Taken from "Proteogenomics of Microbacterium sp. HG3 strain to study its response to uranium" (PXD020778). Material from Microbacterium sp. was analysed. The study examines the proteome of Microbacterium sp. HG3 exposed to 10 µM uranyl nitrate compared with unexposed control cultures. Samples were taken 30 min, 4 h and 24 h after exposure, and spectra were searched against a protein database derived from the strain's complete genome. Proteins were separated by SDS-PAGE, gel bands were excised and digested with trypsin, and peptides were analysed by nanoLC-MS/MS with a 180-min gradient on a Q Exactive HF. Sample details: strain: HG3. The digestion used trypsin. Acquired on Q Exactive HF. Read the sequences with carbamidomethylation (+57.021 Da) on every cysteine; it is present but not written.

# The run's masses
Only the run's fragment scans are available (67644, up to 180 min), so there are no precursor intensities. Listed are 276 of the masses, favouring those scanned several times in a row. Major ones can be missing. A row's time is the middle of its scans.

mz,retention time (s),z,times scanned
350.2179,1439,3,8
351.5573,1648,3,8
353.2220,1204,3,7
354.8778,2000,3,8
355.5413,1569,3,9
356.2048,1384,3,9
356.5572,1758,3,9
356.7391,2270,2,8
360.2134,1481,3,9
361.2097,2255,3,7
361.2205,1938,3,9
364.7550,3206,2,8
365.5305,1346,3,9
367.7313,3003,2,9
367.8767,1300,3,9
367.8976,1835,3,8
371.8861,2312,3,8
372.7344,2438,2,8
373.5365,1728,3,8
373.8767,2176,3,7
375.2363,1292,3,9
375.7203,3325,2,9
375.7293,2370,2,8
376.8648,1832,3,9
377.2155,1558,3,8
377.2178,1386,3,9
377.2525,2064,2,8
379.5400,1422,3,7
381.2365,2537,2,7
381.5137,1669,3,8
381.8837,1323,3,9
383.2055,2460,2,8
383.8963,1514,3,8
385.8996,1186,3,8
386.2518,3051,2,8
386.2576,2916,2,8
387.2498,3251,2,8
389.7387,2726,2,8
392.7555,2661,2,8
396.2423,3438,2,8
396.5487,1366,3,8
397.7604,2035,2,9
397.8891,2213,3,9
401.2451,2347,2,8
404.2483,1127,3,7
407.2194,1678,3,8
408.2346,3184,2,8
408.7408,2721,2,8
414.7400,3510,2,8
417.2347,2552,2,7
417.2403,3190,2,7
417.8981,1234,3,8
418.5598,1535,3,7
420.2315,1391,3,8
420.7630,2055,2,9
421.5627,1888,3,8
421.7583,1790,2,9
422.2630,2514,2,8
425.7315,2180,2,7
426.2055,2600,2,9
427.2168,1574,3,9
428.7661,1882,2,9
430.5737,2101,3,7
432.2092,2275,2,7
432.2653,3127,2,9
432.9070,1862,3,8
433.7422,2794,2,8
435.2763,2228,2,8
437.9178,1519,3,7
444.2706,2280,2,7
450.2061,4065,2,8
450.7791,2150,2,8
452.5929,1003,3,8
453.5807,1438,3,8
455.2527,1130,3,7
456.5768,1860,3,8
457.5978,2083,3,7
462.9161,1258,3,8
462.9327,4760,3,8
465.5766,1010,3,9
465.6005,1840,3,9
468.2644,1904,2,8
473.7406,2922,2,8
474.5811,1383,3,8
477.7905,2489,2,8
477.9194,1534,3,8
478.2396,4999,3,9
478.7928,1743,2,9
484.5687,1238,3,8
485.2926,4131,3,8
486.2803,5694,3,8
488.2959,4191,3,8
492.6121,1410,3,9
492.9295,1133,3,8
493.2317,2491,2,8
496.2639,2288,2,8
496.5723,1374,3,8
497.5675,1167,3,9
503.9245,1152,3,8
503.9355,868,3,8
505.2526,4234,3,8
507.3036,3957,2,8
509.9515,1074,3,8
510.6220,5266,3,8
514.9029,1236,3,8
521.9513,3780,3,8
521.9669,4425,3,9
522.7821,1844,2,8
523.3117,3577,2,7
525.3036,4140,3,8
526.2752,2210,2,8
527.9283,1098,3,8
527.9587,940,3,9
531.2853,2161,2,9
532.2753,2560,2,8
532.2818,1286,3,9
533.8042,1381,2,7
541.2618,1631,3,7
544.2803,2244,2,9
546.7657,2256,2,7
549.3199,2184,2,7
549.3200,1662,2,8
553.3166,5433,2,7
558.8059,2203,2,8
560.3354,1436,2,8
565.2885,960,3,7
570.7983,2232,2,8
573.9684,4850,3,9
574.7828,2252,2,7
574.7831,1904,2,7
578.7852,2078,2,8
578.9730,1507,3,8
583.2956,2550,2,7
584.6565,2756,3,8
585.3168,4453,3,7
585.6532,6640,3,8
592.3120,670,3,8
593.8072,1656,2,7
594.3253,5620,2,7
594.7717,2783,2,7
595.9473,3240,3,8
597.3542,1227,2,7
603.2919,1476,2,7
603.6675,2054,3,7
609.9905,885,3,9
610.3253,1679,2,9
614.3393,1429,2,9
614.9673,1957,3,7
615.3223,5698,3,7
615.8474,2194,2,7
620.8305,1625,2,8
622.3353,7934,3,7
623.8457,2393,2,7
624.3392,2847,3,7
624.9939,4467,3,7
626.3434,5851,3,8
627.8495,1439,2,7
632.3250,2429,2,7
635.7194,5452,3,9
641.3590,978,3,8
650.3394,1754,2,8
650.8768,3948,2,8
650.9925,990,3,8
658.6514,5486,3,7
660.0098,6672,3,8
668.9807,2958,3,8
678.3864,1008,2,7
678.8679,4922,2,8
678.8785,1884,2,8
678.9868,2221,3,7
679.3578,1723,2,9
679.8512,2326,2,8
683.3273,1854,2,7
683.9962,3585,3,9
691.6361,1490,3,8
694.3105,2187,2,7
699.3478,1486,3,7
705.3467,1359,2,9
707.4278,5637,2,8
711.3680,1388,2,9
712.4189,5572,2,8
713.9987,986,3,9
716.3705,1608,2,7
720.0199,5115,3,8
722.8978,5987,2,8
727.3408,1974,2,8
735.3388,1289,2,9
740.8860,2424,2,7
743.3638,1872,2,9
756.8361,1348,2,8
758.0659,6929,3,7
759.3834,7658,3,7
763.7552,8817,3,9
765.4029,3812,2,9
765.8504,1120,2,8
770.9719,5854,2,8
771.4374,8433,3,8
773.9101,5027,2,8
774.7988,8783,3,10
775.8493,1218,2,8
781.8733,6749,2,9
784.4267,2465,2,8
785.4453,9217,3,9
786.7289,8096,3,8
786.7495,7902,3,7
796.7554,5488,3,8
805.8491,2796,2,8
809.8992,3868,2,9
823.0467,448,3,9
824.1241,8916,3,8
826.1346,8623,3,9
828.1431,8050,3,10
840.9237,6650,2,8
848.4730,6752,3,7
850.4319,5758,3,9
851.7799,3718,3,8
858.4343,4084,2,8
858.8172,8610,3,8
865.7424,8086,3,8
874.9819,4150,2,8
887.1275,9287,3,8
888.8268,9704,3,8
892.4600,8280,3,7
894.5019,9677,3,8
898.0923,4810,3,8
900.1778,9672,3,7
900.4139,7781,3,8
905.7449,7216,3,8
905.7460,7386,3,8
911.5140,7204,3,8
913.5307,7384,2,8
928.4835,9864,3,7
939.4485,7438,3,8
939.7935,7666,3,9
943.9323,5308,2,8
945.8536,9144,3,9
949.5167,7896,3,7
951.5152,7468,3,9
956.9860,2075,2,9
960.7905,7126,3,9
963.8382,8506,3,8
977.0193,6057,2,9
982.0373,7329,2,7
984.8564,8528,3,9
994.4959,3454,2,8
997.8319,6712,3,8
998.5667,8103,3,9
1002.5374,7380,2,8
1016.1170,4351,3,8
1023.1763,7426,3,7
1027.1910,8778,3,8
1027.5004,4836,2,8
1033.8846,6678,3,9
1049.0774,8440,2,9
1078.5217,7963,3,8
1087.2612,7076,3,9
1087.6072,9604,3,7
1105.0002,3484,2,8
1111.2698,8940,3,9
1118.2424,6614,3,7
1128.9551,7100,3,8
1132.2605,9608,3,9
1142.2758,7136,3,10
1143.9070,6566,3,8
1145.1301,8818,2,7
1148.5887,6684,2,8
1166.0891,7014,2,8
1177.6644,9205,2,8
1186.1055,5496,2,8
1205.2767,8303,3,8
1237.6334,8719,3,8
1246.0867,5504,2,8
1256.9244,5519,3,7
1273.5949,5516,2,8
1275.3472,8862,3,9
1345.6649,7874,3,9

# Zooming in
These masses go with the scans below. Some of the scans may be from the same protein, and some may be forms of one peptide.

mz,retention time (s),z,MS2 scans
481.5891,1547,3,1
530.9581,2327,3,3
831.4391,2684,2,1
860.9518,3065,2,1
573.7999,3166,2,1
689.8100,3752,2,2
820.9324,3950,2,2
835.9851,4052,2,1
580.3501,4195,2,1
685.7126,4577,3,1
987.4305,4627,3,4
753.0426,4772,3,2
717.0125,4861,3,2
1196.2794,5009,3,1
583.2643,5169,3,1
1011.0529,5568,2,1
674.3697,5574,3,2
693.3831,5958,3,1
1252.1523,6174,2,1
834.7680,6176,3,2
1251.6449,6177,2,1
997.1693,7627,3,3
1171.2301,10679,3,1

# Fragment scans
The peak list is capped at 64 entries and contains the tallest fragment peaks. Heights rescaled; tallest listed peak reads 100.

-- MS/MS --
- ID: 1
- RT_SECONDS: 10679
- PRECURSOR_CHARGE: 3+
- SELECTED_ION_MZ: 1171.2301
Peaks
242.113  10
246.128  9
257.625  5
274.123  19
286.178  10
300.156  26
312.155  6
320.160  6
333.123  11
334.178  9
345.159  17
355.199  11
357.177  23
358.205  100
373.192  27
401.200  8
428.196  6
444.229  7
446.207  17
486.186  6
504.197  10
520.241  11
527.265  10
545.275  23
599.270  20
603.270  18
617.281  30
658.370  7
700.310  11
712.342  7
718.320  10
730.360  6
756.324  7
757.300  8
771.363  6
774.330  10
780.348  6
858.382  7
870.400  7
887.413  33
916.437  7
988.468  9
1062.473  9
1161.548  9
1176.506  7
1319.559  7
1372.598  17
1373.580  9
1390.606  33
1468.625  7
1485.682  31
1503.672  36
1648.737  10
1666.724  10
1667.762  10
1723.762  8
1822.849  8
Fragment annotation: b3 (286.178), internal IAD (300.156), internal YGV (320.160), internal TAC (333.123), internal LYG (334.178), internal ACL (345.159), internal GVAE (357.177), internal CLV (373.192), b4 (401.200), internal ACLV (444.229), internal ITAC (446.207), b6 (603.270), b8-18 (756.324), b8-17 (757.300), b8 (774.330), b9-17 (870.400), b9 (887.413), b10 (988.468), b13 (1319.559), b14-18 (1372.598), b14-17 (1373.580), b14 (1390.606), b15-18 (1485.682), b15 (1503.672), b16-18 (1648.737), b16 (1666.724), b17 (1723.762), b18 (1822.849)
Proposed sequence: TIADSDGNLTDTDALYGVAEVLSDTEAITACLVP picked at isotope +1
Estimated confidence: very likely, 90%

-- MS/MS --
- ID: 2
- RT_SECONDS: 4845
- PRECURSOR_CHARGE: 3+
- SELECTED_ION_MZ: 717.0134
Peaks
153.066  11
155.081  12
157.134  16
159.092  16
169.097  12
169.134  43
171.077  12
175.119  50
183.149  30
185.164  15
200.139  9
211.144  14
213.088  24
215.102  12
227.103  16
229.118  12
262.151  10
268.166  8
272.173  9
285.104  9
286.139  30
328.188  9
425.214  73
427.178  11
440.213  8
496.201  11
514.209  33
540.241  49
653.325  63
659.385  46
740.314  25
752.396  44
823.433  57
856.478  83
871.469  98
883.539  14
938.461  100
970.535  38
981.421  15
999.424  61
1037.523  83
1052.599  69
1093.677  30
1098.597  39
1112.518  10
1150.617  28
Fragment annotation: y1 (175.119), internal VD (215.102), internal PE (227.103), internal LD (229.118), y2 (262.151), b2 (285.104), internal VDA (286.139), internal IVD (328.188), y3 (425.214), b4 (427.178), b5-18 (496.201), b5 (514.209), y4 (540.241), y5 (653.325), b7 (740.314), y6 (752.396), y7 (823.433), y8 (938.461), b10-18 (981.421), b10 (999.424), y9 (1037.523), b11 (1112.518), y10 (1150.617)
Proposed sequence: M[Oxidation]HAASPESTAIVDAVLDYSR
Estimated confidence: near certain, 99%
Protein: Pyridoxal-dependent decarboxylase (NMQ05_15225, A0ACD4B4G8, Microbacterium maritypicum)
Probable co-eluting peptide: LRELFPDVQPVPLEEGIAK, charge 3, m/z 717.40; its peaks: b5 (659.385), y8 (856.478), b7 (871.469), b8 (970.535), y10 (1052.599), b9 (1098.597)

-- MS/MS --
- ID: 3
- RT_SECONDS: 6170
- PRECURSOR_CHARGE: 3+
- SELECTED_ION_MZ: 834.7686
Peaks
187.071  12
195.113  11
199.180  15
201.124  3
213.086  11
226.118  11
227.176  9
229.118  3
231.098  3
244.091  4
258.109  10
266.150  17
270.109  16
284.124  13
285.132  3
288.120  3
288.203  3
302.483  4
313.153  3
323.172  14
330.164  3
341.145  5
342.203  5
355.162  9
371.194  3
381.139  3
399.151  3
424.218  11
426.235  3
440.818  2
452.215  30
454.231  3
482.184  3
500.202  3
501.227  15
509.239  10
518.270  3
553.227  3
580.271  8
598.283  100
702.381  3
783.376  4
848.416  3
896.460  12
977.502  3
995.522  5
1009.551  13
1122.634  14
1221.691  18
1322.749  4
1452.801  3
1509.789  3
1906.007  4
Fragment annotation: internal DA (187.071), internal PP (195.113), a2 (199.180), internal VT (201.124), internal PD (213.086), internal PAG (226.118), b2 (227.176), internal LD (229.118), internal TE (231.098), internal GEG (244.091), y3-18 (258.109), internal PPA (266.150), internal GPD (270.109), internal EGP (284.124), internal FH (285.132), internal TEG (288.120), internal PPAG (323.172), internal VTE (330.164), internal GPDA (341.145), b3 (342.203), internal PAGE (355.162), internal LDAA (371.194), internal EGPD (399.151), internal PPAGE (452.215), y6 (501.227), internal PPAGEG (509.239), y7-18 (580.271), y7 (598.283), b8 (896.460), b9 (1009.551), b10 (1122.634), b11 (1221.691), b12 (1322.749)
Proposed sequence: ILDAAQFHILVTEGPDALPPAGEGA
Estimated confidence: very likely, 90%

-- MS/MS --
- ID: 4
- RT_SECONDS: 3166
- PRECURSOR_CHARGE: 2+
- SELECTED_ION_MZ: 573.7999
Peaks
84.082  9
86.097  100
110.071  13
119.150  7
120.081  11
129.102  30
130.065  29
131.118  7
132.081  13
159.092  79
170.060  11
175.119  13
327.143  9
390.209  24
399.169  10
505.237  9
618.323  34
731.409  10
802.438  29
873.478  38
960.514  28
Fragment annotation: L/I immonium (86.097), W immonium (159.092), y1 (175.119), b3-18 (327.143), y3 (390.209), y4 (505.237), y5 (618.323), y6 (731.409), y7 (802.438), y8 (873.478), y9 (960.514)
Proposed sequence: WSAALLDSQR
Estimated confidence: near certain, 99%
Protein: Pyridoxal-dependent decarboxylase (NMQ05_15225, A0ACD4B4G8, Microbacterium maritypicum)

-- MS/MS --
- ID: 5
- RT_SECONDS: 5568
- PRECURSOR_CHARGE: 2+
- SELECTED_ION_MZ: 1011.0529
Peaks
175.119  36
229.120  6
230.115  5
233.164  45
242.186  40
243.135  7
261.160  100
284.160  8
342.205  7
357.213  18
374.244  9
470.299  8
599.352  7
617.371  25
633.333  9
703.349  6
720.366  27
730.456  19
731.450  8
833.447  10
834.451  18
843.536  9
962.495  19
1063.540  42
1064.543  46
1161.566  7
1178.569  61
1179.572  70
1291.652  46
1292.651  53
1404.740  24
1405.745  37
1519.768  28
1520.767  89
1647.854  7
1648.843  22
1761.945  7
Fragment annotation: y1 (175.119), internal DL (229.120), a2 (233.164), internal LK (242.186), internal EI (243.135), b2 (261.160), internal DLI (342.205), internal LKD (357.213), b3 (374.244), internal LKDL (470.299), b5-18 (599.352), b5 (617.371), y7 (633.333), y8 (720.366), b6 (730.456), y9 (833.447), b7 (843.536), y10 (962.495), y11 (1063.540), y11 iso1 (1064.543), y12 (1178.569), y12 iso1 (1179.572), y13 (1291.652), y13 iso1 (1292.651), y14 (1404.740), y14 iso1 (1405.745), y15 (1519.768), y16 (1647.854)
Proposed sequence: LFLKDLIDTEISGGGSTVR
Estimated confidence: near certain, 99%

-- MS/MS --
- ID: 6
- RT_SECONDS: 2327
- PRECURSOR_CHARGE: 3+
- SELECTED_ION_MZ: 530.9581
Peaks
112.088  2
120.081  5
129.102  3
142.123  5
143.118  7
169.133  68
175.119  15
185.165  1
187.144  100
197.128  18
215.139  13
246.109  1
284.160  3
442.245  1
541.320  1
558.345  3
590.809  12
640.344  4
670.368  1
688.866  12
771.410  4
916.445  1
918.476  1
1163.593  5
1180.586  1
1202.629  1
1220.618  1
Fragment annotation: R-17 immonium (112.088), F immonium (120.081), y1 (175.119), a2 (187.144), b2-18 (197.128), b2 (215.139), internal SGT (246.109), internal PVS (284.160), y3-17 (442.245), y4-17 (541.320), y4 (558.345), y10(2+) (590.809), y11(2+) (640.344), y5-17 (670.368), y12(2+) (688.866), y6-17 (771.410), y7-17 (918.476), y10-17 (1163.593), y10 (1180.586)
Proposed sequence: TLPVSGTFTEVQRR
Estimated confidence: very likely, 90%
Protein: Xaa-Pro aminopeptidase (F6W70_05575, A0AAD3ZZT5, Microbacterium maritypicum)

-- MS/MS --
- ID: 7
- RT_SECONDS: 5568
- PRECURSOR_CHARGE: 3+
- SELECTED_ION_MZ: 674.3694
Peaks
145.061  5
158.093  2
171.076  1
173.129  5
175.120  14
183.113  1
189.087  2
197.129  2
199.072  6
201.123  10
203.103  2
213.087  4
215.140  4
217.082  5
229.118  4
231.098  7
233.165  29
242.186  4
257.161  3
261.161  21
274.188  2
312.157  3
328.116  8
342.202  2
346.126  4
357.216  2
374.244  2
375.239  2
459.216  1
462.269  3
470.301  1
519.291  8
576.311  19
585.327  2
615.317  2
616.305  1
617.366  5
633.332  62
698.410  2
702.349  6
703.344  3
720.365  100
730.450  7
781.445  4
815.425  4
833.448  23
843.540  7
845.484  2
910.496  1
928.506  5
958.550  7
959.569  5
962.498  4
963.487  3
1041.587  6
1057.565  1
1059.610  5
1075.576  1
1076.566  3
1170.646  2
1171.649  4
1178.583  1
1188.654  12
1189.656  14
Same neutral mass as scan 5, at another charge and at about the same time. Recurring here: scan 5's b5, b6, b7, y1, y7, y8, y9 and y10.
Fragment annotation: internal SG (145.061), y1-17 (158.093), internal ST-18 (171.076), internal IS-28 (173.129), y1 (175.120), internal IS-18 (183.113), internal ST (189.087), internal DT-18 (199.072), internal IS (201.123), internal TE-28 (203.103), internal TE-18 (213.087), internal DT (217.082), internal DL (229.118), internal TE (231.098), a2 (233.165), internal LK (242.186), y2-17 (257.161), b2 (261.161), y2 (274.188), internal DTE-18 (328.116), internal DLI (342.202), internal DTE (346.126), b6-17(2+) (357.216), b3 (374.244), y3 (375.239), y4 (462.269), internal LKDL (470.301), y5 (519.291), y6 (576.311), y7-18 (615.317), y7-17 (616.305), b5 (617.366), y7 (633.332), y8-18 (702.349), y8-17 (703.344), y8 (720.365), b6 (730.450), y9 (833.448), b7 (843.540), y10 (962.498), b9 (1059.610), b10-18 (1170.646), b10 (1188.654), b10 iso1 (1189.656)
Proposed sequence: LFLKDLIDTEISGGGSTVR
Estimated confidence: near certain, 99%

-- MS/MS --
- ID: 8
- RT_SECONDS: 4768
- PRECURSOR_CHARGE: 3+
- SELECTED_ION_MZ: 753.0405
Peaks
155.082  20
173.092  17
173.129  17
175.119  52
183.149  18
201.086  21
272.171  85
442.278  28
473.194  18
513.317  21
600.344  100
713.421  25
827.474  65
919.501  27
Fragment annotation: internal GP (155.082), y1 (175.119), y2 (272.171), y4 (442.278), b4 (473.194), y5 (513.317), y6 (600.344), y7 (713.421), y8 (827.474)
Proposed sequence: IEDDIVM[Oxidation]TEDGPVNLSAGIPR
Estimated confidence: very likely, 90%
Protein: Xaa-Pro aminopeptidase (F6W70_05575, A0AAD3ZZT5, Microbacterium maritypicum)

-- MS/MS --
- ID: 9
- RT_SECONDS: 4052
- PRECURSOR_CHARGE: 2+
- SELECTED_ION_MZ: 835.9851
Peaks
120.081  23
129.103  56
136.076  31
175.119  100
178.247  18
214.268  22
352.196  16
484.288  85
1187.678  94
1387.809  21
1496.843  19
Fragment annotation: F immonium (120.081), y1 (175.119), b4 (484.288), y10 (1187.678), b13 (1496.843)
Proposed sequence: LVRDPQLSIVVFER
Estimated confidence: toss-up, 60%
Protein: Pyridoxal-dependent decarboxylase (NMQ05_15225, A0ACD4B4G8, Microbacterium maritypicum), if the peptide is right

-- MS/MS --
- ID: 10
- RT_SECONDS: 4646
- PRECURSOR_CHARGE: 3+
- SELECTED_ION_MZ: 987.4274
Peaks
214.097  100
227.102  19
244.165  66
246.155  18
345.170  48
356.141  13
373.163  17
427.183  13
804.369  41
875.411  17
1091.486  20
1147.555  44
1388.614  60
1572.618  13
Fragment annotation: internal PE (227.102), y2 (244.165), a2 (345.170), b2 (373.163), y8 (804.369), y9 (875.411), y11 (1091.486), y14 (1388.614)
Proposed sequence: WWDGQQWTEHFAPEATDAGSASEEPK
Estimated confidence: toss-up, 60%

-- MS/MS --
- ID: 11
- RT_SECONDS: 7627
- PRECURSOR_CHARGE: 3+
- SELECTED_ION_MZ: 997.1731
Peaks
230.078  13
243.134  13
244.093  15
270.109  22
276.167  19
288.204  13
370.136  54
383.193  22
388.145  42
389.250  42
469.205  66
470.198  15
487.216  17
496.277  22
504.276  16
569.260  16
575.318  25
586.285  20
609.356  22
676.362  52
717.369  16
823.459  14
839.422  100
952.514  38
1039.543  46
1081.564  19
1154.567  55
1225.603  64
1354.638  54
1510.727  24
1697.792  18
Fragment annotation: b2 (230.078), internal DAG (244.093), internal PGD (270.109), y2 (276.167), b4-18 (370.136), internal PGDL (383.193), b4 (388.145), y3 (389.250), b5-18 (469.205), b5 (487.216), internal PGDLI (496.277), y4 (504.276), b6-17 (569.260), y5 (575.318), b6 (586.285), internal PGDLIL (609.356), y6 (676.362), y7 (839.422), y8 (952.514), y9 (1039.543), b11 (1081.564), y10 (1154.567), y11 (1225.603), y12 (1354.638), y14 (1510.727)
Proposed sequence: NDGTVVPGDLILVDAGVEADSLYTADITR
Estimated confidence: near certain, 99%
Protein: Xaa-Pro aminopeptidase (F6W70_05575, A0AAD3ZZT5, Microbacterium maritypicum)

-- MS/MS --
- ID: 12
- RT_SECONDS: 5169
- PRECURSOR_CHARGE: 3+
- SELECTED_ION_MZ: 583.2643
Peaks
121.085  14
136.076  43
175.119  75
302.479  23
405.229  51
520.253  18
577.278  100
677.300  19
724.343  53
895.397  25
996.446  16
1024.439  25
Fragment annotation: y1 (175.119), y3 (405.229), y4 (520.253), y5 (577.278), b5-18 (677.300), y6 (724.343), b7 (895.397), a8 (996.446), b8 (1024.439)
Proposed sequence: EFRDFAEEFGDMVR
Estimated confidence: very likely, 90%
Protein: AarF/UbiB family protein (PWF71_01245, A0AAJ5VBQ2, Microbacterium maritypicum)

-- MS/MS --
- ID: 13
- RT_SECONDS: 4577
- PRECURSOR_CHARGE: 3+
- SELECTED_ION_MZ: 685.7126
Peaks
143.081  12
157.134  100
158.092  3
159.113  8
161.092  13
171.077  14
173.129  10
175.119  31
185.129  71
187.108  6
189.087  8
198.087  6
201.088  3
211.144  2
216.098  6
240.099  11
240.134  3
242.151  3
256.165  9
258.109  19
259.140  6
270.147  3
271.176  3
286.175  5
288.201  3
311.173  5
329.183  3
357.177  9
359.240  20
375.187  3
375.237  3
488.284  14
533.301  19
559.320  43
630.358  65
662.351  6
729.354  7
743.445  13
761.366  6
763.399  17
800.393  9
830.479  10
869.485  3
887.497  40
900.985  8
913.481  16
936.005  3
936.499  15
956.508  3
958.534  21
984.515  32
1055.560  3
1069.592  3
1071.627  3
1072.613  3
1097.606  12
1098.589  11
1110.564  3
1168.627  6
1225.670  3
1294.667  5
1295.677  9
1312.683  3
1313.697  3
Fragment annotation: internal AA (143.081), a2 (157.134), y1-17 (158.092), y1 (175.119), b2 (185.129), internal AGS-18 (198.087), internal EA (201.088), internal AGS (216.098), internal LAG (242.151), b3 (256.165), y2-17 (271.176), y2 (288.201), internal LAGS (329.183), y3 (359.240), y4 (488.284), y5 (559.320), y6 (630.358), y7 (743.445), y15-17(2+) (763.399), y8 (830.479), y9-18 (869.485), y9 (887.497), b9 (913.481), y19(2+) (936.005), y10 (958.534), b10 (984.515), y11 (1071.627), b11 (1097.606), b12 (1168.627), b13 (1225.670), b14-18 (1294.667), b14-17 (1295.677), b14 (1312.683), b14 iso1 (1313.697)
Proposed sequence: ALAGSLDREALAGSLAAEALR
Estimated confidence: near certain, 99%

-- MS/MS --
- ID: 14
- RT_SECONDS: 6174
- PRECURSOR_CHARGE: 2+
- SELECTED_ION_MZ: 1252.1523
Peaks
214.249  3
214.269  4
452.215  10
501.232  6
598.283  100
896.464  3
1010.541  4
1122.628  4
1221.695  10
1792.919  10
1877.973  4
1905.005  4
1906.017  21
Fragment annotation: internal PPAGE (452.215), y6 (501.232), y7 (598.283), b8 (896.464), b10 (1122.628), b11 (1221.695), b18 (1905.005), b18 iso1 (1906.017)
Proposed sequence: ILDAAQFHILVTEGPDALPPAGEGA picked at isotope +1
Estimated confidence: toss-up, 60%

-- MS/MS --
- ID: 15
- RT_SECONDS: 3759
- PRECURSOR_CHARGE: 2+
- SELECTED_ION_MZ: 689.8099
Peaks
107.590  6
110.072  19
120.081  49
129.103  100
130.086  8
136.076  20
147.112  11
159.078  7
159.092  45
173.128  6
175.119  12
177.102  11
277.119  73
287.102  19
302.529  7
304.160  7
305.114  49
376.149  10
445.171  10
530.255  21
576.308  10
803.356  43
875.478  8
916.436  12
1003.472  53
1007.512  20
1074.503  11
Fragment annotation: none made
Proposed sequence: no confident match

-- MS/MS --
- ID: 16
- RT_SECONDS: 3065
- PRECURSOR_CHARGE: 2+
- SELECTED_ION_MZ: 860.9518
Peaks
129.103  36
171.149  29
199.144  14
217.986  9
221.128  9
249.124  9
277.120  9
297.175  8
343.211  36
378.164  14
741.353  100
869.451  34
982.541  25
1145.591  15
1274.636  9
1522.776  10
Fragment annotation: a2 (171.149), b2 (199.144), internal TF-28 (221.128), internal TF (249.124), internal FE (277.120), y3 (343.211), internal TFE (378.164), y7 (741.353), y8 (869.451), y9 (982.541), y10 (1145.591), y11 (1274.636), y13 (1522.776)
Proposed sequence: VVTFEYLKPGEDAPR
Estimated confidence: near certain, 99%

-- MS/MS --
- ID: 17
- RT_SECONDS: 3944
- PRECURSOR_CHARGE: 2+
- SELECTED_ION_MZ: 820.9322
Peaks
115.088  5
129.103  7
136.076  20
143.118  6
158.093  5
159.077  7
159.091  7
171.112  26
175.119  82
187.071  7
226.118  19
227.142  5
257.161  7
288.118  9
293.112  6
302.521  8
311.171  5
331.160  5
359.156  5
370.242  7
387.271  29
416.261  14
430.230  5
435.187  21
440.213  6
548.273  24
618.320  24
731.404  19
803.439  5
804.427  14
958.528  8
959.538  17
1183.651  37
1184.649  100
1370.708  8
Fragment annotation: a2 (143.118), y1-17 (158.093), internal TG (159.077), b2 (171.112), y1 (175.119), internal GE (187.071), internal PQ (226.118), internal TGE (288.118), b4-18 (311.171), internal ATGE (359.156), y3 (416.261), b5-18 (440.213), y5 (618.320), y6 (731.404), y8 (958.528), y10 (1183.651)
Proposed sequence: VATGEPQNLISDLQR
Estimated confidence: near certain, 99%

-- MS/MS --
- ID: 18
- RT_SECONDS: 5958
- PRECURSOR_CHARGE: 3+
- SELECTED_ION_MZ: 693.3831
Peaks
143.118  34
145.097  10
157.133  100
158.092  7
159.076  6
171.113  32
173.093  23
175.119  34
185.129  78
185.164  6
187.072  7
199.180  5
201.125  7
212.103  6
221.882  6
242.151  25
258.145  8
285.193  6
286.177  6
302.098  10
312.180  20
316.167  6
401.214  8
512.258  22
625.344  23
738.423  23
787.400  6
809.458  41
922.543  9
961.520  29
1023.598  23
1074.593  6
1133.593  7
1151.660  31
Fragment annotation: internal LG-28 (143.118), a2 (157.133), y1-17 (158.092), internal SA (159.076), internal LG (171.113), y1 (175.119), b2 (185.129), internal AD (187.072), internal IQ (242.151), internal LGS (258.145), internal TIA (286.177), internal DAD (302.098), y2 (312.180), y4 (512.258), y5 (625.344), y6 (738.423), y7 (809.458), y8 (922.543), y9 (1023.598), y10 (1151.660)
Proposed sequence: ALLGSADADIQTIALLAEHR
Estimated confidence: near certain, 99%

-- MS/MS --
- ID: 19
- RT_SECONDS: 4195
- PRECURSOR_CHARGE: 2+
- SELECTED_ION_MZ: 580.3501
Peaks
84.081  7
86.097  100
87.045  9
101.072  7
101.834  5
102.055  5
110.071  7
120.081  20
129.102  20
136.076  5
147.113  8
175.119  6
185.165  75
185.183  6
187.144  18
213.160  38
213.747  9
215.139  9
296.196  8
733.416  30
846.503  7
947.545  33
Fragment annotation: K-17 immonium (84.081), L/I immonium (86.097), y1-18 (129.102), y1 (147.113), a2 (185.165), internal LT-28 (187.144), b2 (213.160), internal LT (215.139), b3-18 (296.196), y7 (733.416), y8 (846.503), y9 (947.545)
Proposed sequence: VLTLSDVTAIK
Estimated confidence: very likely, 90%
Protein: AarF/UbiB family protein (PWF71_01245, A0AAJ5VBQ2, Microbacterium maritypicum)

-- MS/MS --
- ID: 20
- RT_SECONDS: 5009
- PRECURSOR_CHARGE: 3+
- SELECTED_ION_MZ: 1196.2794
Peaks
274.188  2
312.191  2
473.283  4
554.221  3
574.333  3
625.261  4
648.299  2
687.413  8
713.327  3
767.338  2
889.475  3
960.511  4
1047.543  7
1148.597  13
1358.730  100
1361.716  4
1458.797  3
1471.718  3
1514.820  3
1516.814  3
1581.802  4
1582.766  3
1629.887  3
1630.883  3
Fragment annotation: y2 (274.188), internal PIT (312.191), y4 (473.283), b7-17 (554.221), y5 (574.333), b8-17 (625.261), y6 (687.413), b9 (713.327), b10-17 (767.338), y8 (889.475), y9 (960.511), y10 (1047.543), y11 (1148.597), y13 (1358.730), y15 (1514.820), b18 (1581.802)
Proposed sequence: ANEGGAAAAAGIKEGDVVTEFNGVPITSASDLTAQVR
Estimated confidence: very likely, 90%

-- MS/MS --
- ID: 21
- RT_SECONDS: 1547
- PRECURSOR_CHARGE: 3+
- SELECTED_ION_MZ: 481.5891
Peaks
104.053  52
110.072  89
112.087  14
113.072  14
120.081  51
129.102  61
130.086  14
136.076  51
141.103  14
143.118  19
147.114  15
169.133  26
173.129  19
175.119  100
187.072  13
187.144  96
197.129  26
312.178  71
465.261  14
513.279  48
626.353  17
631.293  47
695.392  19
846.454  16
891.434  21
Fragment annotation: H immonium (110.072), R-17 immonium (112.087), F immonium (120.081), y1 (175.119), internal GE (187.072), y2 (312.178), b5 (513.279), y5 (631.293)
Proposed sequence: RAVGELSVGFDHR
Estimated confidence: very likely, 90%

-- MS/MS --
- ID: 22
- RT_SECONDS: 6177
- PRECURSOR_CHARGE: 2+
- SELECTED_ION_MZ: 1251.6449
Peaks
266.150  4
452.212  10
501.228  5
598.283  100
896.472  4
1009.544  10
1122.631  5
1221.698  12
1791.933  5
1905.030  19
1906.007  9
The same neutral mass as scan 3, at another charge and at about the same time. The peaks in common include scan 3's b8, b9, b10, b11, y6 and y7.
Fragment annotation: internal PPA (266.150), internal PPAGE (452.212), y6 (501.228), y7 (598.283), b8 (896.472), b9 (1009.544), b10 (1122.631), b11 (1221.698), b17 (1791.933), b18 (1905.030)
Proposed sequence: ILDAAQFHILVTEGPDALPPAGEGA
Estimated confidence: very likely, 90%

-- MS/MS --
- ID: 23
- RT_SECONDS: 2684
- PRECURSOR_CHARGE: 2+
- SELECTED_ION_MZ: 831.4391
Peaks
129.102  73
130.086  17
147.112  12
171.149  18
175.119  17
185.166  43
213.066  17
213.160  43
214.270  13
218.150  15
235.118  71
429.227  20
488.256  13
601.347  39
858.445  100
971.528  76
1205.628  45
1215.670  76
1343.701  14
Fragment annotation: y1 (175.119), a2 (185.166), b2 (213.160), internal PH (235.118), b8-18(2+) (429.227), y5 (488.256), y6 (601.347), y9 (858.445), y10 (971.528), y12 (1205.628)
Proposed sequence: VIEDPHLAADLGANAR
Estimated confidence: very likely, 90%

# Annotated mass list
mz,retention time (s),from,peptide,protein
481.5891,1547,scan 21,RAVGELSVGFDHR,-
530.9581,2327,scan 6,TLPVSGTFTEVQRR,Xaa-Pro aminopeptidase (A0AAD3ZZT5)
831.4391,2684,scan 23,VIEDPHLAADLGANAR,-
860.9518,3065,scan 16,VVTFEYLKPGEDAPR,-
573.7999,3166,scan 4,WSAALLDSQR,Pyridoxal-dependent decarboxylase (A0ACD4B4G8)
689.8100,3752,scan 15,no label,-
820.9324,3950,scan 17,VATGEPQNLISDLQR,-
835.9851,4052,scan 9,LVRDPQLSIVVFER (uncertain),"Pyridoxal-dependent decarboxylase (A0ACD4B4G8), if the peptide is right"
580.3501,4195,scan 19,VLTLSDVTAIK,AarF/UbiB family protein (A0AAJ5VBQ2)
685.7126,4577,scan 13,ALAGSLDREALAGSLAAEALR,-
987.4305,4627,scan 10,WWDGQQWTEHFAPEATDAGSASEEPK (uncertain),-
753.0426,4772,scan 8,IEDDIVM[Oxidation]TEDGPVNLSAGIPR,Xaa-Pro aminopeptidase (A0AAD3ZZT5)
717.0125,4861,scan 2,M[Oxidation]HAASPESTAIVDAVLDYSR,Pyridoxal-dependent decarboxylase (A0ACD4B4G8)
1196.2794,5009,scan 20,ANEGGAAAAAGIKEGDVVTEFNGVPITSASDLTAQVR,-
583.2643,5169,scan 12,EFRDFAEEFGDMVR,AarF/UbiB family protein (A0AAJ5VBQ2)
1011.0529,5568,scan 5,LFLKDLIDTEISGGGSTVR,-
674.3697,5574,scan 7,LFLKDLIDTEISGGGSTVR,-
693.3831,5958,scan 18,ALLGSADADIQTIALLAEHR,-
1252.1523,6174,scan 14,ILDAAQFHILVTEGPDALPPAGEGA picked at isotope +1 (uncertain),-
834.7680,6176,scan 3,ILDAAQFHILVTEGPDALPPAGEGA,-
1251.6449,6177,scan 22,ILDAAQFHILVTEGPDALPPAGEGA,-
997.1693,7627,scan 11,NDGTVVPGDLILVDAGVEADSLYTADITR,Xaa-Pro aminopeptidase (A0AAD3ZZT5)
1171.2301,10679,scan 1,TIADSDGNLTDTDALYGVAEVLSDTEAITACLVP picked at isotope +1,-

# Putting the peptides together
- Scans 2 and 4: 2 peptides of Pyridoxal-dependent decarboxylase (NMQ05_15225, A0ACD4B4G8, Microbacterium maritypicum). These scans cover residues 6-25 and 412-421 of its 457 residues. Scan 9 may belong here too.
- Scans 6, 8 and 11: 3 peptides of Xaa-Pro aminopeptidase (F6W70_05575, A0AAD3ZZT5, Microbacterium maritypicum). These scans cover residues 274-316 and 439-459 of its 473 residues.
- Scans 12 and 19: 2 peptides of AarF/UbiB family protein (PWF71_01245, A0AAJ5VBQ2, Microbacterium maritypicum). These scans cover residues 247-257 and 402-415 of its 571 residues.